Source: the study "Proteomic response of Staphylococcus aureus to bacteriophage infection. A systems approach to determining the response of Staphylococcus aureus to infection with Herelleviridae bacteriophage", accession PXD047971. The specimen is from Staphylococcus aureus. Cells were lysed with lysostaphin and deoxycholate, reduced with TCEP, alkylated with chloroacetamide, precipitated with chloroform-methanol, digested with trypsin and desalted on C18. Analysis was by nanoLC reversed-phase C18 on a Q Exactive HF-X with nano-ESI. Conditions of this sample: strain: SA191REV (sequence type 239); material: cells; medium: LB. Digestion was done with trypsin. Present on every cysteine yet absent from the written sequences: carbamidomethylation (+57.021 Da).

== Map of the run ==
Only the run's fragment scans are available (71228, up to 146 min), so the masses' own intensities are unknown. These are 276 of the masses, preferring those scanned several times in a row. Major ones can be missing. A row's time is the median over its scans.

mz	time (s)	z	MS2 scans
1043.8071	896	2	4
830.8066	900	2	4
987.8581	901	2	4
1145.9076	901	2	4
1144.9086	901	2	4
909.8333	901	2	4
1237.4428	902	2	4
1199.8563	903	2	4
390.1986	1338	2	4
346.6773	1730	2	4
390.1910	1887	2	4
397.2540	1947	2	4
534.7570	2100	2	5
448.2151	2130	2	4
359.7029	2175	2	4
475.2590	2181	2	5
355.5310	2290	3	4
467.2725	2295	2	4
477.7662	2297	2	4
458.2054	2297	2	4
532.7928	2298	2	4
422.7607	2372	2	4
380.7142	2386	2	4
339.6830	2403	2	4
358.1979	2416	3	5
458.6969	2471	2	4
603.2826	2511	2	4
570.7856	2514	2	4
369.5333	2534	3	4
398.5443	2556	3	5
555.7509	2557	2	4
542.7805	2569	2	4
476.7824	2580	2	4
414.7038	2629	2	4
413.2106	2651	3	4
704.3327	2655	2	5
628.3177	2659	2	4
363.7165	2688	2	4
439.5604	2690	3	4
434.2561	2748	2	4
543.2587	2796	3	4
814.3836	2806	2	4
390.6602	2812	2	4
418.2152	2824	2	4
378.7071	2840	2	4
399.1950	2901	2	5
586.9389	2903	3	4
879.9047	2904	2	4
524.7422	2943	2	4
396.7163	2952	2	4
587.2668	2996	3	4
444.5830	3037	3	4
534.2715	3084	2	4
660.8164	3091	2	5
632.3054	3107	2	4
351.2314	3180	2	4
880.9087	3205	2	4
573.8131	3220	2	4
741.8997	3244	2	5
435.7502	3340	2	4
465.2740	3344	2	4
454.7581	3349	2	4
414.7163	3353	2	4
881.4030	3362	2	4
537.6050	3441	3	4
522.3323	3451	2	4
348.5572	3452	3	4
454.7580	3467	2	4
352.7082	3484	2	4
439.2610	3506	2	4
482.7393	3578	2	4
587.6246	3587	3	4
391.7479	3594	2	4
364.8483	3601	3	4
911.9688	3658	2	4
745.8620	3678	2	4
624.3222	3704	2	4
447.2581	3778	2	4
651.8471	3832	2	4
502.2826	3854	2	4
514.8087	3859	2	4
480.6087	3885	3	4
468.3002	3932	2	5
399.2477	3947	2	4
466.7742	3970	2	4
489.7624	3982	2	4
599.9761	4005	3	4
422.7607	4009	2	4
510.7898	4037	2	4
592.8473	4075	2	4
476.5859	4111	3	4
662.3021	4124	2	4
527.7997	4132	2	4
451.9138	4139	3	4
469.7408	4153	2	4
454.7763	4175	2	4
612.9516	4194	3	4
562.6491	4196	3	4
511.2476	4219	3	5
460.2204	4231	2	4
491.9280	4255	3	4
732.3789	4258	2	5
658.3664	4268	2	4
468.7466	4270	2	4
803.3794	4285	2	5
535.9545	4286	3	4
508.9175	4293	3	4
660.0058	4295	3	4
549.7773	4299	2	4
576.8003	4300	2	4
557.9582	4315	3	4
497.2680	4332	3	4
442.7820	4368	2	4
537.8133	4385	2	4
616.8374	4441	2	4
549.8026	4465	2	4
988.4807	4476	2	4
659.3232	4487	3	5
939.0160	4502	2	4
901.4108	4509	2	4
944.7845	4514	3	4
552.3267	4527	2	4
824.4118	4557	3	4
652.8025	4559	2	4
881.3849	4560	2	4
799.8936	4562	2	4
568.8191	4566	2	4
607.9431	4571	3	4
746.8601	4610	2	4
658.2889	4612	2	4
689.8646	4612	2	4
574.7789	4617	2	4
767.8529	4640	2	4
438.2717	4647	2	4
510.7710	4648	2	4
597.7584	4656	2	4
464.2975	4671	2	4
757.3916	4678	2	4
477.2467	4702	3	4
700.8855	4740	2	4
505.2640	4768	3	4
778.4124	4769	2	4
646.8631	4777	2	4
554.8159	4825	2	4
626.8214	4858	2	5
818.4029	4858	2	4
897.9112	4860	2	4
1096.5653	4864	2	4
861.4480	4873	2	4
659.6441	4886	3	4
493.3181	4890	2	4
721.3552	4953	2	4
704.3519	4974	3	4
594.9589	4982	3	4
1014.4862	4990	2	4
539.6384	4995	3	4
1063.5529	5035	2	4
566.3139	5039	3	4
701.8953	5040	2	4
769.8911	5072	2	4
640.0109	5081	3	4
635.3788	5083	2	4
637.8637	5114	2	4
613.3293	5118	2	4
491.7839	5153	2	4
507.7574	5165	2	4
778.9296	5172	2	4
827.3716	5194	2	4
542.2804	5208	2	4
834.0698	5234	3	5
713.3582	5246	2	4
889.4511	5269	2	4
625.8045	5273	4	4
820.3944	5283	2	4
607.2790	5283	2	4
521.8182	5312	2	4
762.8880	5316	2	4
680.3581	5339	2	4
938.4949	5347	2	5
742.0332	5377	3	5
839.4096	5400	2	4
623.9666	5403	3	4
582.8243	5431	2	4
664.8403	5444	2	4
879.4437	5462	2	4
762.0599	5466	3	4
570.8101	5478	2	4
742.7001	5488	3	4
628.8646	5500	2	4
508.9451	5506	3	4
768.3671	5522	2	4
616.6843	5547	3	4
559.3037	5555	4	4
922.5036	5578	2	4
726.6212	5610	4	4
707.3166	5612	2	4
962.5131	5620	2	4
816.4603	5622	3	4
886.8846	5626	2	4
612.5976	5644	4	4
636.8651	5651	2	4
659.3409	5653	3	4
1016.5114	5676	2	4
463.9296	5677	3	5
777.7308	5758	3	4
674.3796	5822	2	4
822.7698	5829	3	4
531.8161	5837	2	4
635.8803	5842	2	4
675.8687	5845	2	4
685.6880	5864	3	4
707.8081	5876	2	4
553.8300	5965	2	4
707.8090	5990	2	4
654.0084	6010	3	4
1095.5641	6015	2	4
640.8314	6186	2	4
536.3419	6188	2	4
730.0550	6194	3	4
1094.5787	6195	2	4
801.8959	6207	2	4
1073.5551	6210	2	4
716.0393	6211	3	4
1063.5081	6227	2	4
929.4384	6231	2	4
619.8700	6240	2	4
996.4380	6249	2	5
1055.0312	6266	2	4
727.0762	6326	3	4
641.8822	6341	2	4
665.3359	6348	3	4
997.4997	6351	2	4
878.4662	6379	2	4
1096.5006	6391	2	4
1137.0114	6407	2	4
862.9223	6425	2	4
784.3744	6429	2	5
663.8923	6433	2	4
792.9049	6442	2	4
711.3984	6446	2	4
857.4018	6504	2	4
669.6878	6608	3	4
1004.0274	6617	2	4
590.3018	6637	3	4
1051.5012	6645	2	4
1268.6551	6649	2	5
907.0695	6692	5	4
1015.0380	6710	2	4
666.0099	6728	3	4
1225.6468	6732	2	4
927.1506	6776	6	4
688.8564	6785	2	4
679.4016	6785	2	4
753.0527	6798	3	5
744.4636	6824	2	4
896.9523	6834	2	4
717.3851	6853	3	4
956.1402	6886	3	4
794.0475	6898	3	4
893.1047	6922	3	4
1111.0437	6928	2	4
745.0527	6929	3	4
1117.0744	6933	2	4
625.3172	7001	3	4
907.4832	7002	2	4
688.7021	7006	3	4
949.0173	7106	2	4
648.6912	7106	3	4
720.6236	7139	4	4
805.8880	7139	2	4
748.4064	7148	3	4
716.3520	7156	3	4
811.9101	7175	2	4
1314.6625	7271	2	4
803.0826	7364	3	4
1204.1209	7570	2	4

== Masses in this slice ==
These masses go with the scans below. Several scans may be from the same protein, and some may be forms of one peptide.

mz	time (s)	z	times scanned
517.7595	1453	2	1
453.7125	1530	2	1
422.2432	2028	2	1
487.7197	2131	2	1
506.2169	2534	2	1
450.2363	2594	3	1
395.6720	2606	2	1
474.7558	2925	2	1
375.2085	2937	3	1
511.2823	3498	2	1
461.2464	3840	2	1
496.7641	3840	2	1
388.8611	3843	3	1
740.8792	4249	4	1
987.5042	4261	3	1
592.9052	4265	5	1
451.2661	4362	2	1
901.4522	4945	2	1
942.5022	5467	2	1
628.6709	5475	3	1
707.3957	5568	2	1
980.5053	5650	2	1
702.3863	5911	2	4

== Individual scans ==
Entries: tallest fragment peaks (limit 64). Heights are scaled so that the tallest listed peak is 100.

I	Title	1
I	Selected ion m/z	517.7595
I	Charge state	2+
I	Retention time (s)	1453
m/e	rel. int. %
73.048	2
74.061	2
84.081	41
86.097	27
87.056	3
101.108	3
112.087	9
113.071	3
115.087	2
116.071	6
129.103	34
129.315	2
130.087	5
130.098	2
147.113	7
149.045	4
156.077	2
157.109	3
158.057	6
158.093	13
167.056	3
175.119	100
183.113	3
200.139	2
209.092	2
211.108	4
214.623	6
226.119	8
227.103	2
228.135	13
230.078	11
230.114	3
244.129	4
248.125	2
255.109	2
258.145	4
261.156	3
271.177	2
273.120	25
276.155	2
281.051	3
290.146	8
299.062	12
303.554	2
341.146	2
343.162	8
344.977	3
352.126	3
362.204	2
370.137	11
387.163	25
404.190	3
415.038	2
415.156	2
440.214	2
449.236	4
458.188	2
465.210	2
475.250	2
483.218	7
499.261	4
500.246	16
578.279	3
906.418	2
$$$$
Annotated peaks: 147.11 is y1 +K | 261.16 is y2 +N | 362.20 is y3 +T | 449.24 is y4 +S | 578.28 is y5 +E | 906.42 is y8 +DNV | 244.13 is b2 +KD | 129.10 is y1-H2O | 130.09 is y1-NH3 | 226.12 is b2-H2O | 227.10 is b2-NH3 | 341.15 is b3-NH3 | 440.21 is b4-NH3 | 101.11 is a1 | 74.06 is T immonium | 84.08 is K-NH3 immonium | 87.06 is N immonium
Suggested sequence: KDNVESTNK
Estimated probability: 90%
Competing matches: none in contention
Source protein: Septation ring formation regulator EzrA (ezrA, P64002)

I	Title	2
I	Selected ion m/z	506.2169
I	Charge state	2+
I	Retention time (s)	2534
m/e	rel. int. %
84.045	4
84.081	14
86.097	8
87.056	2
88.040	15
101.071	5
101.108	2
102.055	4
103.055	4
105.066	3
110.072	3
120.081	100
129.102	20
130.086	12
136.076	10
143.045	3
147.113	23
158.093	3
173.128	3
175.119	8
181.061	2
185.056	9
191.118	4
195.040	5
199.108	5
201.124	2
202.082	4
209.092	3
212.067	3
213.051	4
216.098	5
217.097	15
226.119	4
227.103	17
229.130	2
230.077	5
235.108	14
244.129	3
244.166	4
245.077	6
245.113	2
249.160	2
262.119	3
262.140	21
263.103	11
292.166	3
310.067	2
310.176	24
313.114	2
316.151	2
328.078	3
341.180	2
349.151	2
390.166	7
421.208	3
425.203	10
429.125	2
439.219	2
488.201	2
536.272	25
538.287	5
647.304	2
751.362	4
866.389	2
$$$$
Annotated peaks: 147.11 is y1 +K | 262.14 is y2 +D | 425.20 is y3 +Y | 538.29 is y4 +L | 230.08 is b2 +DN | 129.10 is y1-H2O | 130.09 is y1-NH3 | 244.13 is y2-H2O | 245.11 is y2-NH3 | 212.07 is b2-H2O | 213.05 is b2-NH3 | 328.08 is b3-NH3 | 88.04 is a1 | 202.08 is a2 | 84.05 is E-H2O immonium | 84.08 is K-NH3 immonium | 86.10 is L/I immonium | 87.06 is N immonium | 101.11 is K immonium | 102.06 is E immonium | 136.08 is Y immonium
Suggested sequence: DNDELYDK
Estimated probability: 99%
Competing matches: none in contention
Source protein: Septation ring formation regulator EzrA (ezrA, P64002)

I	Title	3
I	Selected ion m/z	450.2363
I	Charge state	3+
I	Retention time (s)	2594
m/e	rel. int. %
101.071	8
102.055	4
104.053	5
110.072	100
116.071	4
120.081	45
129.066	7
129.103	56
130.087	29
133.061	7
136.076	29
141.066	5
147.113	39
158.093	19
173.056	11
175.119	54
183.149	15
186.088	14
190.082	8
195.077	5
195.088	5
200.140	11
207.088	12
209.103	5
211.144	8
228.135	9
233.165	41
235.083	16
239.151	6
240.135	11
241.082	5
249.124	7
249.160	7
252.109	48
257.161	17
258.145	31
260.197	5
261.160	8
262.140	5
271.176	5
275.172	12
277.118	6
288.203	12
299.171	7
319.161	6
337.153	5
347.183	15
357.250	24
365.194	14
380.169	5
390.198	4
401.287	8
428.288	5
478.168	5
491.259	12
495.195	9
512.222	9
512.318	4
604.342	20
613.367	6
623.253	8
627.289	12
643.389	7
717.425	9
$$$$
Annotated peaks: 147.11 is y1 +K | 260.20 is y2 +I | 357.25 is y3 +P | 428.29 is y4 +A | 613.37 is y6 +NA | 252.11 is b2 +NH | 380.17 is b3 +Q | 495.20 is b4 +D | 623.25 is b5 +Q | 129.10 is y1-H2O | 130.09 is y1-NH3 | 235.08 is b2-NH3 | 478.17 is b4-NH3 | 240.14 is int. AAP | 299.17 is int. LNA | 101.07 is Q immonium | 110.07 is H immonium
Suggested sequence: NHQDQLNAAPIK
Estimated probability: 99%
Competing matches: none in contention
Source protein: Probable transglycosylase IsaA (isaA, P60158)

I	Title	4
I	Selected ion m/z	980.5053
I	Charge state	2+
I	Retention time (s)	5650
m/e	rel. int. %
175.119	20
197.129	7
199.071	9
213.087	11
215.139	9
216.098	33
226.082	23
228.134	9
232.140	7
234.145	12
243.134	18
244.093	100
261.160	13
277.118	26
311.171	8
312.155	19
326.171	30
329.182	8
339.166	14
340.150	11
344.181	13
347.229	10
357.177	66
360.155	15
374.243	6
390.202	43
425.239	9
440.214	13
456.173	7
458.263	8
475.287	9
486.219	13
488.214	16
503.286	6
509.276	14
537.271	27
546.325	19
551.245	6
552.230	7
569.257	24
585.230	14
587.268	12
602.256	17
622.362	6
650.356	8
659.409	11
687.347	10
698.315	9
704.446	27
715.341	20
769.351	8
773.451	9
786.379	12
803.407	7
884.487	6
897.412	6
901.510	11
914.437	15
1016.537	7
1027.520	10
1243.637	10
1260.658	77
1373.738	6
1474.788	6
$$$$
Annotated peaks: 234.15 is y2 +SK | 347.23 is y3 +L | 475.29 is y4 +Q | 546.33 is y5 +A | 659.41 is y6 +L | 773.45 is y7 +N | 901.51 is y8 +Q | 1016.54 is y9 +D | 1260.66 is y11 +PF | 1373.74 is y12 +L | 1474.79 is y13 +T | 244.09 is b2 +NE | 357.18 is b3 +I | 486.22 is b4 +E | 587.27 is b5 +T | 458.26 is y4-NH3 | 884.49 is y8-NH3 | 1243.64 is y11-NH3 | 226.08 is b2-H2O | 339.17 is b3-H2O | 340.15 is b3-NH3 | 569.26 is b5-H2O | 216.10 is a2 | 329.18 is a3 | 197.13 is int. TL-H2O | 215.14 is int. TL | 228.13 is int. NL | 243.13 is int. EI | 326.17 is int. IET-H2O | 344.18 is int. IET | 360.16 is int. PFD | 488.21 is int. PFDQ | 602.26 is int. PFDQN | 715.34 is int. PFDQNL
Suggested sequence: NEIETLPFDQNLAQLSK
Estimated probability: 99%
Competing matches: none in contention
Source protein: Septation ring formation regulator EzrA (ezrA, P64002)

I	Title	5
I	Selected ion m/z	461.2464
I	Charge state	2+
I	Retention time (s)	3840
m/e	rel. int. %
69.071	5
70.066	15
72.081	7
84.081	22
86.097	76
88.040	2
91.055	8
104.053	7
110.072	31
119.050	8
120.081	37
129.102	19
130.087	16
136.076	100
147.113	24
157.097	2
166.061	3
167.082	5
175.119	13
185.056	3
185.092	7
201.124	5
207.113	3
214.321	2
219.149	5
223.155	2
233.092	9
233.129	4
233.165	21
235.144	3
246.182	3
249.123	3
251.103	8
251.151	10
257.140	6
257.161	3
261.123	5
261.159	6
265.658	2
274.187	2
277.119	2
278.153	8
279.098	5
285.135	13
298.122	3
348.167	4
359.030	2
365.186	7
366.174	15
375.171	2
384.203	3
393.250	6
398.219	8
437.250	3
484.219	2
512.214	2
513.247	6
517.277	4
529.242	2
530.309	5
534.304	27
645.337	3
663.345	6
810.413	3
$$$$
Annotated peaks: 147.11 is y1 +K | 246.18 is y2 +V | 393.25 is y3 +F | 530.31 is y4 +H | 265.66 is y4++ | 279.10 is b2 +YD | 529.24 is b4 +IH | 129.10 is y1-H2O | 130.09 is y1-NH3 | 251.10 is a2 | 223.16 is int. IH-CO | 251.15 is int. IH | 257.14 is int. HF-CO | 285.14 is int. HF | 384.20 is int. HFV | 398.22 is int. IHF | 513.25 is int. DIHF | 72.08 is V immonium | 84.08 is K-NH3 immonium | 86.10 is L/I immonium | 88.04 is D immonium | 110.07 is H immonium | 120.08 is F immonium | 136.08 is Y immonium
Suggested sequence: YDIHFVK
Estimated probability: 75%
Competing matches: none in contention
Source protein: Probable transglycosylase IsaA (isaA, P60158), if the peptide is right

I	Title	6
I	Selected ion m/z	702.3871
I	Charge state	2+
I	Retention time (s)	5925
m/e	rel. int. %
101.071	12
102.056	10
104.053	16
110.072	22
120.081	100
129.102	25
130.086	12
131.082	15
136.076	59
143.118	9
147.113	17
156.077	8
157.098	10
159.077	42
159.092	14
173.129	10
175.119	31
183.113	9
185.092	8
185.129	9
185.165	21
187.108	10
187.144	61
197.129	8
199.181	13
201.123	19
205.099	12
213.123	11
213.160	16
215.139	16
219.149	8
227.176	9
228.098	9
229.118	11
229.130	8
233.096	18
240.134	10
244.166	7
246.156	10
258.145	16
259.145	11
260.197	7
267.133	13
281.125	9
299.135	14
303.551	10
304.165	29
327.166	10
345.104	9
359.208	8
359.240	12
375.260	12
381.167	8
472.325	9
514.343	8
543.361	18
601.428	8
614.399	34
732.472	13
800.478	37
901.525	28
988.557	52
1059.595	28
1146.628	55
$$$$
Annotated peaks: 175.12 is y1 +R | 246.16 is y2 +A | 359.24 is y3 +I | 472.33 is y4 +I | 543.36 is y5 +A | 614.40 is y6 +A | 800.48 is y7 +W | 901.53 is y8 +T | 988.56 is y9 +S | 1059.60 is y10 +A | 1146.63 is y11 +S | 159.08 is b2 +TG | 258.15 is b3 +V | 229.13 is y2-NH3 | 240.13 is b3-H2O | 327.17 is b4-H2O | 131.08 is a2 | 159.09 is W immonium
Suggested sequence: TGVSASTWAAIIAR
Estimated probability: 99%
Competing matches: none in contention
Source protein: Probable transglycosylase IsaA (isaA, P60158)

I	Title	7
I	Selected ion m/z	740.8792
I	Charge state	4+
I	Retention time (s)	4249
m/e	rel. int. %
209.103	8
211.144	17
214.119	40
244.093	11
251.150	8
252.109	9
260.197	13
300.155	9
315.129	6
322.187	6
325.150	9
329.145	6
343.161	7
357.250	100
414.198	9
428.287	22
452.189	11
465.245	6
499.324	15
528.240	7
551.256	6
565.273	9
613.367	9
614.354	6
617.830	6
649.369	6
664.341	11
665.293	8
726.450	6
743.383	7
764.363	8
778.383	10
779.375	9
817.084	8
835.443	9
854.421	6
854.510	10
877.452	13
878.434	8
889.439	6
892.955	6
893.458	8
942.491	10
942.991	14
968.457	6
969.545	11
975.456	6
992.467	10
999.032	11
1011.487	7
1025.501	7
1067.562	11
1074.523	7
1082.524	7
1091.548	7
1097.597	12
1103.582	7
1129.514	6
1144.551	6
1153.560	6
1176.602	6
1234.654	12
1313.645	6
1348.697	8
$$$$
Against scan 3, the neutral mass is about 1611.80 Da heavier. Shared peaks include scan 3's y2, y3, y4 and y6.
Annotated peaks: 260.20 is y2 +IK | 357.25 is y3 +P | 428.29 is y4 +A | 499.32 is y5 +A | 613.37 is y6 +N | 726.45 is y7 +L | 854.51 is y8 +Q | 969.55 is y9 +D | 1097.60 is y10 +Q | 1234.65 is y11 +H | 617.83 is y11++ | 1348.70 is y12 +N | 743.38 is y13++ +H | 835.44 is y15++ +LA | 892.96 is y16++ +D | 942.49 is y17++ +V | 999.03 is y18++ +L | 1067.56 is y19++ +H | 300.16 is b3 +AEV | 414.20 is b4 +N | 1176.60 is b11 | 209.10 is int. AH | 211.14 is int. PI | 214.12 is int. VN | 244.09 is int. DQ | 251.15 is int. HL | 252.11 is int. HN | 315.13 is int. DQA | 322.19 is int. AHL | 325.15 is int. EVN-H2O | 329.15 is int. NVD | 343.16 is int. EVN | 452.19 is int. DQAH | 465.25 is int. HLVD | 893.46 is y16++ isotope | 942.99 is y17++ isotope
Suggested sequence: AEVNVDQAHLVDLAHNHQDQLNAAPIK
Estimated probability: 99%
Competing matches: none in contention
Source protein: Probable transglycosylase IsaA (isaA, P60158)

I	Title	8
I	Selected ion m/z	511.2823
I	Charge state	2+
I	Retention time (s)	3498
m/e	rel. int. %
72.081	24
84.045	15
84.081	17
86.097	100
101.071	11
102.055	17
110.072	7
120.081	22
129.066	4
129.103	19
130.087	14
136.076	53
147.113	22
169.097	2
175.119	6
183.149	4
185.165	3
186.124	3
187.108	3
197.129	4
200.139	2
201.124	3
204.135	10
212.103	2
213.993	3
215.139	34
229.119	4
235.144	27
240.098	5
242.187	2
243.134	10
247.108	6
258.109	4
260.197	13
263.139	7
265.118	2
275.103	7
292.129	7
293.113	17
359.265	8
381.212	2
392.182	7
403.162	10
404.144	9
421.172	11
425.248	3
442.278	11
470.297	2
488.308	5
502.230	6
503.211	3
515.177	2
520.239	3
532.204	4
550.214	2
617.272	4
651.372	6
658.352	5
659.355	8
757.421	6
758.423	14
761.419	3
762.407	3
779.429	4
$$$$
Annotated peaks: 147.11 is y1 +K | 260.20 is y2 +L | 359.27 is y3 +V | 488.31 is y4 +E | 651.37 is y5 +Y | 779.43 is y6 +Q | 243.13 is b2 +LE | 129.10 is y1-H2O | 130.09 is y1-NH3 | 242.19 is y2-H2O | 470.30 is y4-H2O | 761.42 is y6-H2O | 762.41 is y6-NH3 | 381.21 is y6-H2O++ | 215.14 is a2 | 201.12 is int. EV-CO | 229.12 is int. EV | 240.10 is int. EQ-H2O | 258.11 is int. EQ | 265.12 is int. YE-CO | 275.10 is int. YE-H2O | 292.13 is int. QY | 293.11 is int. YE | 392.18 is int. YEV | 403.16 is int. EQY-H2O | 421.17 is int. EQY | 520.24 is int. QYEV | 550.21 is int. EQYE | 72.08 is V immonium | 84.05 is E-H2O immonium | 84.08 is K-NH3 immonium | 86.10 is L/I immonium | 101.07 is Q immonium | 102.06 is E immonium | 136.08 is Y immonium
Suggested sequence: LEQYEVLK
Estimated probability: 99%
Competing matches: none in contention
Source protein: Septation ring formation regulator EzrA (ezrA, P64002)

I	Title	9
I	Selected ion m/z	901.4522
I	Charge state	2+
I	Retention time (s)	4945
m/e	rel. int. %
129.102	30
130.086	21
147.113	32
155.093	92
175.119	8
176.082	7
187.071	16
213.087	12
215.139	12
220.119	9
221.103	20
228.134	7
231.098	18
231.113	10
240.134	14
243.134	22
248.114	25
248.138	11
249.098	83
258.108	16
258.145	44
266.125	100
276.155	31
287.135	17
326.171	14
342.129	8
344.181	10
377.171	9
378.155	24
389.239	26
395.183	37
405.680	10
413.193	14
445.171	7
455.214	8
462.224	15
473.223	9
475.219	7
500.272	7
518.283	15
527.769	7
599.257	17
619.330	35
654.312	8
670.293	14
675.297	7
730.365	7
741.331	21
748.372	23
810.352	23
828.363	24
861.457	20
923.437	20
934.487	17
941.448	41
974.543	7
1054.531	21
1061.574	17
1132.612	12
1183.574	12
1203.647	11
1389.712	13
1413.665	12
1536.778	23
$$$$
Annotated peaks: 147.11 is y1 +K | 276.16 is y2 +E | 389.24 is y3 +I | 518.28 is y4 +E | 619.33 is y5 +T | 748.37 is y6 +E | 861.46 is y7 +L | 974.54 is y8 +L | 1061.57 is y9 +S | 1132.61 is y10 +A | 1203.65 is y11 +A | 1389.71 is y13 +GE | 1536.78 is y14 +F | 266.13 is b2 +HQ | 413.19 is b3 +F | 599.26 is b5 +GE | 670.29 is b6 +A | 741.33 is b7 +A | 828.36 is b8 +S | 941.45 is b9 +L | 1054.53 is b10 +L | 527.77 is b10++ | 1183.57 is b11 +E | 1413.67 is b13 +TE | 129.10 is y1-H2O | 130.09 is y1-NH3 | 258.15 is y2-H2O | 500.27 is y4-H2O | 730.37 is y6-H2O | 248.11 is b2-H2O | 249.10 is b2-NH3 | 395.18 is b3-H2O | 810.35 is b8-H2O | 405.68 is b8-H2O++ | 923.44 is b9-H2O | 462.22 is b9-H2O++ | 187.07 is int. GE | 213.09 is int. ET-H2O | 215.14 is int. LE-CO | 231.10 is int. ET | 243.13 is int. LE | 258.11 is int. GEA | 326.17 is int. LET-H2O | 344.18 is int. LET | 473.22 is int. LETE
Suggested sequence: HQFGEAASLLETEIEK
Estimated probability: 99%
Competing matches: none in contention
Source protein: Septation ring formation regulator EzrA (ezrA, P64002)

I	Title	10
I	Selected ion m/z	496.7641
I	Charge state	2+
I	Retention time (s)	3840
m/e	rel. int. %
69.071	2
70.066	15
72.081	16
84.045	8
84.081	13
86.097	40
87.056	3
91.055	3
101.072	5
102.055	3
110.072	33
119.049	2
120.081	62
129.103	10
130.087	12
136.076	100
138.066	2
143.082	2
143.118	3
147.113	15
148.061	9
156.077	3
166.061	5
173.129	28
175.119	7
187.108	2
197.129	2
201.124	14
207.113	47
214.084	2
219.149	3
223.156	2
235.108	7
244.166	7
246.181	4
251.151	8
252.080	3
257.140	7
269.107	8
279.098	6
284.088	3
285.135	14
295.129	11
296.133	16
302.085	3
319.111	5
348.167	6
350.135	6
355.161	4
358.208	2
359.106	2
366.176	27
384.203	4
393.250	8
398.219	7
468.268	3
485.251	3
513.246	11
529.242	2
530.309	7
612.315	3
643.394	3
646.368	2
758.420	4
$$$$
Annotated peaks: 147.11 is y1 +K | 246.18 is y2 +V | 393.25 is y3 +F | 530.31 is y4 +H | 643.39 is y5 +I | 758.42 is y6 +D | 235.11 is b2 +AY | 350.14 is b3 +D | 129.10 is y1-H2O | 130.09 is y1-NH3 | 207.11 is a2 | 223.16 is int. IH-CO | 251.15 is int. IH | 257.14 is int. HF-CO | 279.10 is int. YD | 285.14 is int. HF | 366.18 is int. DIH | 384.20 is int. HFV | 398.22 is int. IHF | 513.25 is int. DIHF | 529.24 is int. YDIH | 72.08 is V immonium | 84.08 is K-NH3 immonium | 86.10 is L/I immonium | 110.07 is H immonium | 120.08 is F immonium | 136.08 is Y immonium
Suggested sequence: AYDIHFVK
Estimated probability: 85%
Competing matches: none in contention
Source protein: Probable transglycosylase IsaA (isaA, P60158)

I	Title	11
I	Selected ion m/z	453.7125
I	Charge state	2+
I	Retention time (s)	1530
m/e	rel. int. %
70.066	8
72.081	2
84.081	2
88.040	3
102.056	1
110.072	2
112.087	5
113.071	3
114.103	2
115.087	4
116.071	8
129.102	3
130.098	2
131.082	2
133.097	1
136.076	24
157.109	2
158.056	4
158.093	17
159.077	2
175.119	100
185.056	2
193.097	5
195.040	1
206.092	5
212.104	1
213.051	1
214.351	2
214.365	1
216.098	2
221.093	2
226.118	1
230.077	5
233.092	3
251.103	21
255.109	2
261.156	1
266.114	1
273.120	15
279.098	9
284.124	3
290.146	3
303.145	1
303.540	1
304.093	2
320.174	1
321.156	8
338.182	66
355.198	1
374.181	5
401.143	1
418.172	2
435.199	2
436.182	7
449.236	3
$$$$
Annotated peaks: 261.16 is y2 +NK | 449.24 is y4 +ST | 230.08 is b2 +DN | 129.10 is y1-H2O | 213.05 is b2-NH3 | 88.04 is a1 | 72.08 is V immonium | 84.08 is K-NH3 immonium | 102.06 is E immonium
Suggested sequence: DNVESTNK
Estimated probability: 90%
Competing matches: none in contention
Source protein: Septation ring formation regulator EzrA (ezrA, P64002)

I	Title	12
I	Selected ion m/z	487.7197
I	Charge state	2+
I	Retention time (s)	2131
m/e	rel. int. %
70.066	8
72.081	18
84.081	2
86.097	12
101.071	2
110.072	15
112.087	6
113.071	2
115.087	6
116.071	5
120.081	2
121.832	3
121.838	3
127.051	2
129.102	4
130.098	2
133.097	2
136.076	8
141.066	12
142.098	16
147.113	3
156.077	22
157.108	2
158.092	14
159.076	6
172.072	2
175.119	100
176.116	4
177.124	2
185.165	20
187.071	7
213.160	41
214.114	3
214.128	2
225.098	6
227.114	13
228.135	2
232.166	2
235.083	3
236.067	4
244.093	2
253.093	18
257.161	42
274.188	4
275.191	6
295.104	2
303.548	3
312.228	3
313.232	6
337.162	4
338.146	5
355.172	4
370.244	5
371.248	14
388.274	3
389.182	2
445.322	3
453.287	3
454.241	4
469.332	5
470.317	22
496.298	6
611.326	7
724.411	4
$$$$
Annotated peaks: 156.08 is y1 +H | 227.11 is y2 +A | 355.17 is y3 +Q | 454.24 is y4 +V | 187.07 is b2 +AD | 244.09 is b3 +G | 337.16 is y3-H2O | 338.15 is y3-NH3 | 159.08 is a2 | 72.08 is V immonium | 101.07 is Q immonium | 110.07 is H immonium | 136.08 is Y immonium
Suggested sequence: ADGNYVQAH
Estimated probability: 90%
Competing matches: none in contention
Source protein: Septation ring formation regulator EzrA (ezrA, P64002)

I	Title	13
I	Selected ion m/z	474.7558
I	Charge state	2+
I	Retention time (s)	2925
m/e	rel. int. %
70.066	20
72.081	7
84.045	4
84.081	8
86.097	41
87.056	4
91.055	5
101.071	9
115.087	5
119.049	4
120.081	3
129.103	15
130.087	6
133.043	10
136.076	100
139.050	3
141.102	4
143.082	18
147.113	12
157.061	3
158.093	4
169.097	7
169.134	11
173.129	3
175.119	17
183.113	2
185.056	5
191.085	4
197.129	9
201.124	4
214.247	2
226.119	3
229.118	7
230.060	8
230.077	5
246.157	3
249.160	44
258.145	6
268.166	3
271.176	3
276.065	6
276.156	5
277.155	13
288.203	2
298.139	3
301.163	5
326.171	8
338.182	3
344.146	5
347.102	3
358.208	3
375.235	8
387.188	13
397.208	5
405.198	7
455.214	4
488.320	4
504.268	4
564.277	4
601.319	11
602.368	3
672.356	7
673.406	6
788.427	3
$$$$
Annotated peaks: 147.11 is y1 +K | 276.16 is y2 +E | 405.20 is y3 +E | 504.27 is y4 +V | 601.32 is y5 +P | 301.16 is y5++ | 672.36 is y6 +A | 277.16 is b2 +YL | 129.10 is y1-H2O | 130.09 is y1-NH3 | 258.15 is y2-H2O | 387.19 is y3-H2O | 249.16 is a2 | 141.10 is int. AP-CO | 169.10 is int. AP | 169.13 is int. PV-CO | 197.13 is int. PV | 201.12 is int. VE-CO | 229.12 is int. VE | 268.17 is int. APV | 326.17 is int. PVE | 397.21 is int. APVE | 455.21 is int. PVEE | 70.07 is P immonium | 72.08 is V immonium | 84.05 is E-H2O immonium | 84.08 is K-NH3 immonium | 86.10 is L/I immonium | 136.08 is Y immonium
Suggested sequence: YLAPVEEK
Estimated probability: 99%
Competing matches: none in contention
Source protein: Septation ring formation regulator EzrA (ezrA, P64002)

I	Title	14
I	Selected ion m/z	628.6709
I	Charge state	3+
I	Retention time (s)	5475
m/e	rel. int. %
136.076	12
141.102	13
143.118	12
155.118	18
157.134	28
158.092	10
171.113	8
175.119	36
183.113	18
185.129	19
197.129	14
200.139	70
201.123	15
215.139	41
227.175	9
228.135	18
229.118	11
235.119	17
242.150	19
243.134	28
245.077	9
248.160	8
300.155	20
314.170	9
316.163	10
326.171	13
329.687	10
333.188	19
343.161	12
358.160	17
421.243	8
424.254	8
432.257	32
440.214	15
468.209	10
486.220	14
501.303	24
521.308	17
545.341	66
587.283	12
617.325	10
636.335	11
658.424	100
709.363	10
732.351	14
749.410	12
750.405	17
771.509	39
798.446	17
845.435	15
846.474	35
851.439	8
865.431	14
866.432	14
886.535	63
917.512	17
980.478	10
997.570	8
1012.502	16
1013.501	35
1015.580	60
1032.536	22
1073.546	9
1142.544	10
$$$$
Annotated peaks: 248.16 is y2 +TK | 501.30 is y5 +PGV | 185.13 is b2 +AI | 314.17 is b3 +E | 242.15 is y5-H2O++ | 798.45 is y8-H2O | 157.13 is a2
Suggested sequence: AIEIAEQALESVEPGVTK
Estimated probability: 60%
Competing matches: none in contention
Source protein: a variant or close relative of Septation ring formation regulator EzrA (ezrA, P64002), if the peptide is right
Likely also present: AGIEDIIIVTGR, 2+, precursor 628.86. Ions: 175.12 is y1 | 333.19 is y3 | 432.26 is y4 | 486.22 is b5 | 545.34 is y5 | 658.42 is y6 | 771.51 is y7 | 886.54 is y8 | 1015.58 is y9

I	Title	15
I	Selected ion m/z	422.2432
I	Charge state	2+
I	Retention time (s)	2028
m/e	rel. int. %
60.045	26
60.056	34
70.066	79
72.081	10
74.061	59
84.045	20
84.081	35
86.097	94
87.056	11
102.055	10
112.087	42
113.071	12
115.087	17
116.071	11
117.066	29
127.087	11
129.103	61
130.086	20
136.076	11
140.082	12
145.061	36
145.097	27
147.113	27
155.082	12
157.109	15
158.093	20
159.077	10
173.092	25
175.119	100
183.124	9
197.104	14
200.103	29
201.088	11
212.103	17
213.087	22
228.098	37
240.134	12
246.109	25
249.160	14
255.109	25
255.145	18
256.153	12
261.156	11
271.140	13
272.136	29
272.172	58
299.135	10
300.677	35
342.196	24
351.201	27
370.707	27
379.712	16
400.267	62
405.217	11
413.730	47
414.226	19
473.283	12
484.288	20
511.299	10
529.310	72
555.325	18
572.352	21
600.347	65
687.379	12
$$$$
Annotated peaks: 175.12 is y1 +R | 473.28 is y4 +LAN | 572.35 is y5 +V | 687.38 is y6 +D | 272.14 is b2 +RD | 484.29 is b4 +VL | 555.33 is b5 +A | 157.11 is y1-H2O | 158.09 is y1-NH3 | 255.11 is b2-NH3 | 413.73 is parent-NH3++ | 72.08 is V immonium | 86.10 is L/I immonium | 87.06 is N immonium | 112.09 is R-NH3 immonium
Suggested sequence: RDVLANR
Estimated probability: 99%
Competing matches: none in contention
Source protein: Septation ring formation regulator EzrA (ezrA, P64002)

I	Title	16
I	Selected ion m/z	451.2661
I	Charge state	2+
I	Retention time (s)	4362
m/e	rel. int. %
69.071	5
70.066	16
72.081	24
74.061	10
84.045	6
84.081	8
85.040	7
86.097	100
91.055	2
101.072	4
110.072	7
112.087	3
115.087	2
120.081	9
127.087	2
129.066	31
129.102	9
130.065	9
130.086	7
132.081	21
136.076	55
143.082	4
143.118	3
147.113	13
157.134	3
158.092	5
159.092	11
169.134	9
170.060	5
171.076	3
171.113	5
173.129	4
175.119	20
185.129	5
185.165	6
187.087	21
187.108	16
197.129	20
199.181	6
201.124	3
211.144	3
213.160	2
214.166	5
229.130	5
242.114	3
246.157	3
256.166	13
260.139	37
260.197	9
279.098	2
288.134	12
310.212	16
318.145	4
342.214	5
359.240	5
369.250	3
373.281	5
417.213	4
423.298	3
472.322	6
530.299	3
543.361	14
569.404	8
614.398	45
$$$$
Against scan 6, the neutral mass is about 502.24 Da lighter. Recurring here: scan 6's y1, y2, y3, y4, y5 and y6.
Annotated peaks: 175.12 is y1 +R | 246.16 is y2 +A | 359.24 is y3 +I | 472.32 is y4 +I | 543.36 is y5 +A | 614.40 is y6 +A | 288.13 is b2 +TW | 158.09 is y1-NH3 | 229.13 is y2-NH3 | 342.21 is y3-NH3 | 74.06 is a1 | 260.14 is a2 | 256.17 is int. AAI | 369.25 is int. AAII | 86.10 is L/I immonium | 112.09 is R-NH3 immonium | 159.09 is W immonium
Suggested sequence: TWAAIIAR
Estimated probability: 99%
Competing matches: none in contention
Source protein: Probable transglycosylase IsaA (isaA, P60158)

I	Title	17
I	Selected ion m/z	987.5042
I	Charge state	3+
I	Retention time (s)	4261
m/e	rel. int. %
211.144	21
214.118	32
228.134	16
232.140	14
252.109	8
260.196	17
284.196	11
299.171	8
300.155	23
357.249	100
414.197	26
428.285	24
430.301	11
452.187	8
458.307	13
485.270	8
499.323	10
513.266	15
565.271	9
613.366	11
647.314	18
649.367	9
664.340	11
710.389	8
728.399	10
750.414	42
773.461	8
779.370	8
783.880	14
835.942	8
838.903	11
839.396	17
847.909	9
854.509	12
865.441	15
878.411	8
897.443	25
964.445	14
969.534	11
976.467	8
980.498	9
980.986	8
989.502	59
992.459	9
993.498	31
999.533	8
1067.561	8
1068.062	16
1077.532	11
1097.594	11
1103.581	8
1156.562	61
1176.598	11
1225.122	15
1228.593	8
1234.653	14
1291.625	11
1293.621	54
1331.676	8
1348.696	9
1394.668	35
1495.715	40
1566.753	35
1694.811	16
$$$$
The same neutral mass as scan 7, in a different charge state and at about the same time. The peaks in common include scan 7's y5, y6, y8, y9, y10, y11, y12 and y19++.
Annotated peaks: 260.20 is y2 +IK | 357.25 is y3 +P | 428.29 is y4 +A | 499.32 is y5 +A | 613.37 is y6 +N | 854.51 is y8 +QL | 969.53 is y9 +D | 485.27 is y9++ | 1097.59 is y10 +Q | 1234.65 is y11 +H | 1348.70 is y12 +N | 1067.56 is y19++ | 300.16 is b3 +AEV | 414.20 is b4 +N | 513.27 is b5 +V | 964.45 is b9 | 1077.53 is b10 +L | 1176.60 is b11 +V | 1291.63 is b12 +D | 1331.68 is y12-NH3 | 1293.62 is b24-H2O++ | 299.17 is int. LNA | 452.19 is int. DQAH | 1068.06 is y19++ isotope
Suggested sequence: AEVNVDQAHLVDLAHNHQDQLNAAPIK
Estimated probability: 99%
Competing matches: none in contention
Source protein: Probable transglycosylase IsaA (isaA, P60158)

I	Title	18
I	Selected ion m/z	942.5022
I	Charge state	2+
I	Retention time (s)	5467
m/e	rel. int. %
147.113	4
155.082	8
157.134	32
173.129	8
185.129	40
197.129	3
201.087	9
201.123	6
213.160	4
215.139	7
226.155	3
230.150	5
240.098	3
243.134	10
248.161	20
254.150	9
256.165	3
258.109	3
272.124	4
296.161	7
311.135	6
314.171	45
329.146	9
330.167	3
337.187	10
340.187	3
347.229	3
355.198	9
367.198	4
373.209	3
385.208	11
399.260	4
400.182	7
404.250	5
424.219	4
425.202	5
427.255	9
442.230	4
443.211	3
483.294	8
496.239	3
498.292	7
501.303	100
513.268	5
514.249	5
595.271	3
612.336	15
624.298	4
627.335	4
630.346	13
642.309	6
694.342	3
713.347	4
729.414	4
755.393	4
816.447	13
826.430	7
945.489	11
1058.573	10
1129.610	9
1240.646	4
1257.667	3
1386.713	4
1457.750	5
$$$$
Annotated peaks: 147.11 is y1 +K | 248.16 is y2 +T | 347.23 is y3 +V | 404.25 is y4 +G | 501.30 is y5 +P | 630.35 is y6 +E | 729.41 is y7 +V | 816.45 is y8 +S | 945.49 is y9 +E | 1058.57 is y10 +L | 1129.61 is y11 +A | 1257.67 is y12 +Q | 1386.71 is y13 +E | 1457.75 is y14 +A | 185.13 is b2 +AI | 314.17 is b3 +E | 427.26 is b4 +I | 498.29 is b5 +A | 627.34 is b6 +E | 755.39 is b7 +Q | 826.43 is b8 +A | 230.15 is y2-H2O | 483.29 is y5-H2O | 612.34 is y6-H2O | 1240.65 is y12-NH3 | 296.16 is b3-H2O | 157.13 is a2 | 399.26 is a4 | 155.08 is int. PG | 173.13 is int. VT-CO | 201.09 is int. AE | 201.12 is int. VT | 215.14 is int. IE-CO | 240.10 is int. EQ-H2O | 243.13 is int. IE | 254.15 is int. PGV | 258.11 is int. EQ | 311.14 is int. AEQ-H2O | 329.15 is int. AEQ | 330.17 is int. LES | 355.20 is int. PGVT | 400.18 is int. AEQA | 442.23 is int. IAEQ | 443.21 is int. EIAE
Suggested sequence: AIEIAEQALESVEPGVTK
Estimated probability: 99%
Competing matches: none in contention
Source protein: a variant or close relative of Septation ring formation regulator EzrA (ezrA, P64002)

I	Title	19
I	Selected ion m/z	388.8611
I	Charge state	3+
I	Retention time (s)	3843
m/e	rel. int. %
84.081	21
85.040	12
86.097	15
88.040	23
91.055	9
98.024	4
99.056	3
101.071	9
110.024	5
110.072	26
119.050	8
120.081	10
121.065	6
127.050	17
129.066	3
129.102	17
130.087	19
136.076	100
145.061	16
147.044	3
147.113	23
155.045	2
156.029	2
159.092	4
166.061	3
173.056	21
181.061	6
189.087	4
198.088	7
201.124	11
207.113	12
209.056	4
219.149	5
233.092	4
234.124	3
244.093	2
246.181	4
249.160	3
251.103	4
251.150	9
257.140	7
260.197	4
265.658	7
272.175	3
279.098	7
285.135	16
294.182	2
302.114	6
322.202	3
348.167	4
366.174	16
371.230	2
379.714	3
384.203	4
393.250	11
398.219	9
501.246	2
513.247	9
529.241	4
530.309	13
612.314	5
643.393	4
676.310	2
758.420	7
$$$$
Compared with scan 10, the neutral mass is about 172.05 Da heavier. Shared peaks include that scan's y1, y2, y3, y4, y5 and y6.
Annotated peaks: 147.11 is y1 +K | 246.18 is y2 +V | 393.25 is y3 +F | 530.31 is y4 +H | 265.66 is y4++ | 643.39 is y5 +I | 322.20 is y5++ | 758.42 is y6 +D | 379.71 is y6++ | 173.06 is b2 +DG | 244.09 is b3 +A | 129.10 is y1-H2O | 130.09 is y1-NH3 | 155.05 is b2-H2O | 88.04 is a1 | 145.06 is a2 | 101.07 is int. GA-CO | 129.07 is int. GA | 251.10 is int. YD-CO | 251.15 is int. IH | 257.14 is int. HF-CO | 279.10 is int. YD | 285.14 is int. HF | 384.20 is int. HFV | 398.22 is int. IHF | 513.25 is int. DIHF | 529.24 is int. YDIH | 84.08 is K-NH3 immonium | 86.10 is L/I immonium | 110.07 is H immonium | 120.08 is F immonium | 136.08 is Y immonium
Suggested sequence: DGAYDIHFVK
Estimated probability: 99%
Competing matches: none in contention
Source protein: Probable transglycosylase IsaA (isaA, P60158)

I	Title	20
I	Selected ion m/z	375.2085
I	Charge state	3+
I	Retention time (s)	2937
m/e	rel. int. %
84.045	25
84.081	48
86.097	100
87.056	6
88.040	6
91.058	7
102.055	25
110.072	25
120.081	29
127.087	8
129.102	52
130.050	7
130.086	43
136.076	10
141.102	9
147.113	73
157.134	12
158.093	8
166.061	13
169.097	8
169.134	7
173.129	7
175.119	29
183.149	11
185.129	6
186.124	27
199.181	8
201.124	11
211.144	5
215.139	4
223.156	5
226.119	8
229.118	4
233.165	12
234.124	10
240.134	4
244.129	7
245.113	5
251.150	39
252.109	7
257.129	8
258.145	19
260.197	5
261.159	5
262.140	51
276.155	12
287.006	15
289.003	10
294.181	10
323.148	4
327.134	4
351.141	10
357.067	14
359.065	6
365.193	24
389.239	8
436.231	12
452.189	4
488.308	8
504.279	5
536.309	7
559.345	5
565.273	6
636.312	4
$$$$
Annotated peaks: 147.11 is y1 +K | 262.14 is y2 +D | 488.31 is y4 +LL | 559.35 is y5 +A | 251.15 is b2 +IH | 365.19 is b3 +N | 436.23 is b4 +A | 565.27 is b5 +E | 636.31 is b6 +A | 129.10 is y1-H2O | 130.09 is y1-NH3 | 244.13 is y2-H2O | 245.11 is y2-NH3 | 223.16 is a2 | 157.13 is int. AL-CO | 185.13 is int. AL | 201.12 is int. LD-CO | 229.12 is int. LD | 252.11 is int. HN | 323.15 is int. HNA | 452.19 is int. HNAE | 84.05 is E-H2O immonium | 84.08 is K-NH3 immonium | 86.10 is L/I immonium | 87.06 is N immonium | 88.04 is D immonium | 102.06 is E immonium | 110.07 is H immonium
Suggested sequence: IHNAEALLDK
Estimated probability: 99%
Competing matches: none in contention
Source protein: Septation ring formation regulator EzrA (ezrA, P64002)

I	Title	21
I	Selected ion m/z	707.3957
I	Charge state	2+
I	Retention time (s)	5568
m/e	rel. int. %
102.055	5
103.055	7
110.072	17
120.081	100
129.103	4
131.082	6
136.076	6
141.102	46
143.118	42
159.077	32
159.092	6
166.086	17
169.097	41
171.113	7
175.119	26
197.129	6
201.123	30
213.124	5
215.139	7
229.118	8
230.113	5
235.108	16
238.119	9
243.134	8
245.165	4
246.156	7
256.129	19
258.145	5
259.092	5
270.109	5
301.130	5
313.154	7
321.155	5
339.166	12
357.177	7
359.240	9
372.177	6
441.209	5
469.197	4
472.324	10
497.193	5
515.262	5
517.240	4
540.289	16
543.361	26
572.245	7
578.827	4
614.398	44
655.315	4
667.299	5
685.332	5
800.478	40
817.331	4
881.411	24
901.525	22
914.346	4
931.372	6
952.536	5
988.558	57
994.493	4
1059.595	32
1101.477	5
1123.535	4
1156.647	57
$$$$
Compared with scan 16, this peptide measures about 512.26 Da heavier. Recurring here: scan 16's y1, y2, y3, y4, y5 and y6.
Annotated peaks: 175.12 is y1 +R | 246.16 is y2 +A | 359.24 is y3 +I | 472.32 is y4 +I | 543.36 is y5 +A | 614.40 is y6 +A | 800.48 is y7 +W | 901.53 is y8 +T | 988.56 is y9 +S | 1059.60 is y10 +A | 1156.65 is y11 +P | 578.83 is y11++ | 159.08 is b2 +TG | 258.15 is b3 +V | 131.08 is a2 | 141.10 is int. PA-CO | 169.10 is int. PA | 197.13 is int. VP | 238.12 is int. PAS-H2O | 256.13 is int. PAS | 357.18 is int. PAST | 159.09 is W immonium
Suggested sequence: TGVPASTWAAIIAR
Estimated probability: 99%
Competing matches: none in contention
Source protein: a variant or close relative of Probable transglycosylase IsaA (isaA, P60158)

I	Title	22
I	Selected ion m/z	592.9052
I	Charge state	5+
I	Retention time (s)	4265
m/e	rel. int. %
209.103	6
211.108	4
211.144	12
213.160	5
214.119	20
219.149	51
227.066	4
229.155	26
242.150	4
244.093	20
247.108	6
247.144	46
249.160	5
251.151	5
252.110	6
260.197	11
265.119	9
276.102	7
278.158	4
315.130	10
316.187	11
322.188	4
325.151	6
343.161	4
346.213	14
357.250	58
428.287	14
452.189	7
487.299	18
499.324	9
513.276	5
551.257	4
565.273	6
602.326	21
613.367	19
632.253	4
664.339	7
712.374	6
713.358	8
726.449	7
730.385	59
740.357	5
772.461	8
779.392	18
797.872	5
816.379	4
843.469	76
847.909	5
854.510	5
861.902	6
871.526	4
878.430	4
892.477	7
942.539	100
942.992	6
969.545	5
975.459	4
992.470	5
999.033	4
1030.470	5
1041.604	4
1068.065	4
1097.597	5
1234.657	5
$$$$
The same neutral mass as scan 17, at another charge and at about the same time. The peaks in common include scan 17's y3, y4, y5, y6, y8, y9, y10 and y11.
Annotated peaks: 260.20 is y2 +IK | 357.25 is y3 +P | 428.29 is y4 +A | 499.32 is y5 +A | 613.37 is y6 +N | 726.45 is y7 +L | 854.51 is y8 +Q | 969.55 is y9 +D | 1097.60 is y10 +Q | 1234.66 is y11 +H | 999.03 is y18++
Suggested sequence: AEVNVDQAHLVDLAHNHQDQLNAAPIK
Estimated probability: 90%
Competing matches: none in contention
Source protein: Probable transglycosylase IsaA (isaA, P60158)

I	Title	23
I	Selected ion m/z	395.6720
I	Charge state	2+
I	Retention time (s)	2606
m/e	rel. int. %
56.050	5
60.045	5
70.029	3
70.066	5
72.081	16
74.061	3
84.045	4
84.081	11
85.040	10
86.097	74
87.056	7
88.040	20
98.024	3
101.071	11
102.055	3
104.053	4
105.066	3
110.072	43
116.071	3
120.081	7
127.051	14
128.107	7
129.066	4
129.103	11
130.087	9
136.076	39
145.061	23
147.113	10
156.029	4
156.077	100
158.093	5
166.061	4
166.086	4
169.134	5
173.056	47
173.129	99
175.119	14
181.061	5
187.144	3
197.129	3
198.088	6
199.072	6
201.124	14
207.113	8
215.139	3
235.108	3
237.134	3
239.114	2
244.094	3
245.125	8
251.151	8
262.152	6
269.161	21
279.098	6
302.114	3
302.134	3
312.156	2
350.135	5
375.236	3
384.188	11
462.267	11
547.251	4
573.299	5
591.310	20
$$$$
Relative to scan 19, the neutral mass is about 374.23 Da lighter. The peaks in common include that scan's b2 and b3. Moved by the same mass: that scan's y4 to 156.08 (y1 here), y5 to 269.16 (y2 here), y6 to 384.19 (y3 here).
Annotated peaks: 156.08 is y1 +H | 269.16 is y2 +I | 384.19 is y3 +D | 547.25 is y4 +Y | 173.06 is b2 +DG | 244.09 is b3 +A | 251.15 is y2-H2O | 88.04 is a1 | 145.06 is a2 | 101.07 is int. GA-CO | 129.07 is int. GA | 207.11 is int. AY-CO | 235.11 is int. AY | 279.10 is int. YD | 350.14 is int. AYD | 86.10 is L/I immonium | 110.07 is H immonium | 136.08 is Y immonium
Suggested sequence: DGAYDIH
Estimated probability: 95%
Competing matches: none in contention
Source protein: Probable transglycosylase IsaA (isaA, P60158)

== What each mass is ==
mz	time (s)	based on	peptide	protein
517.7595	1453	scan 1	KDNVESTNK	ezrA
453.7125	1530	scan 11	DNVESTNK	ezrA
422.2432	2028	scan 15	RDVLANR	ezrA
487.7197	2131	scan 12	ADGNYVQAH	ezrA
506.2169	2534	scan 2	DNDELYDK	ezrA
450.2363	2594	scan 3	NHQDQLNAAPIK	isaA
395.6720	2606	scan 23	DGAYDIH	isaA
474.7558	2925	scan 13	YLAPVEEK	ezrA
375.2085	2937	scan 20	IHNAEALLDK	ezrA
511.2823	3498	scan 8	LEQYEVLK	ezrA
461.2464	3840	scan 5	YDIHFVK (uncertain)	isaA, if the peptide is right
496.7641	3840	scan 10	AYDIHFVK	isaA
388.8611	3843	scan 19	DGAYDIHFVK	isaA
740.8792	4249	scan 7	AEVNVDQAHLVDLAHNHQDQLNAAPIK	isaA
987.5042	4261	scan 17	AEVNVDQAHLVDLAHNHQDQLNAAPIK	isaA
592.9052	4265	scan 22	AEVNVDQAHLVDLAHNHQDQLNAAPIK	isaA
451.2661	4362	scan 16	TWAAIIAR	isaA
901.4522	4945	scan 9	HQFGEAASLLETEIEK	ezrA
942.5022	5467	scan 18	AIEIAEQALESVEPGVTK	a variant or close relative of ezrA
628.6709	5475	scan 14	AIEIAEQALESVEPGVTK (uncertain)	a variant or close relative of ezrA, if the peptide is right
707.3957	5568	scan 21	TGVPASTWAAIIAR	a variant or close relative of isaA
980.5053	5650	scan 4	NEIETLPFDQNLAQLSK	ezrA
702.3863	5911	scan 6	TGVSASTWAAIIAR	isaA

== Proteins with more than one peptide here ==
- Scans 1, 2, 4, 8, 9, 11, 12, 13, 15, 18 and 20: 11 peptides of Septation ring formation regulator EzrA (ezrA, P64002) or of its close relatives. Scan 14 may belong here too.
- Scans 3, 6, 7, 10, 16, 17, 19, 21, 22 and 23: 8 peptides of Probable transglycosylase IsaA (isaA, P60158) or of its close relatives. Scan 5 may belong here too.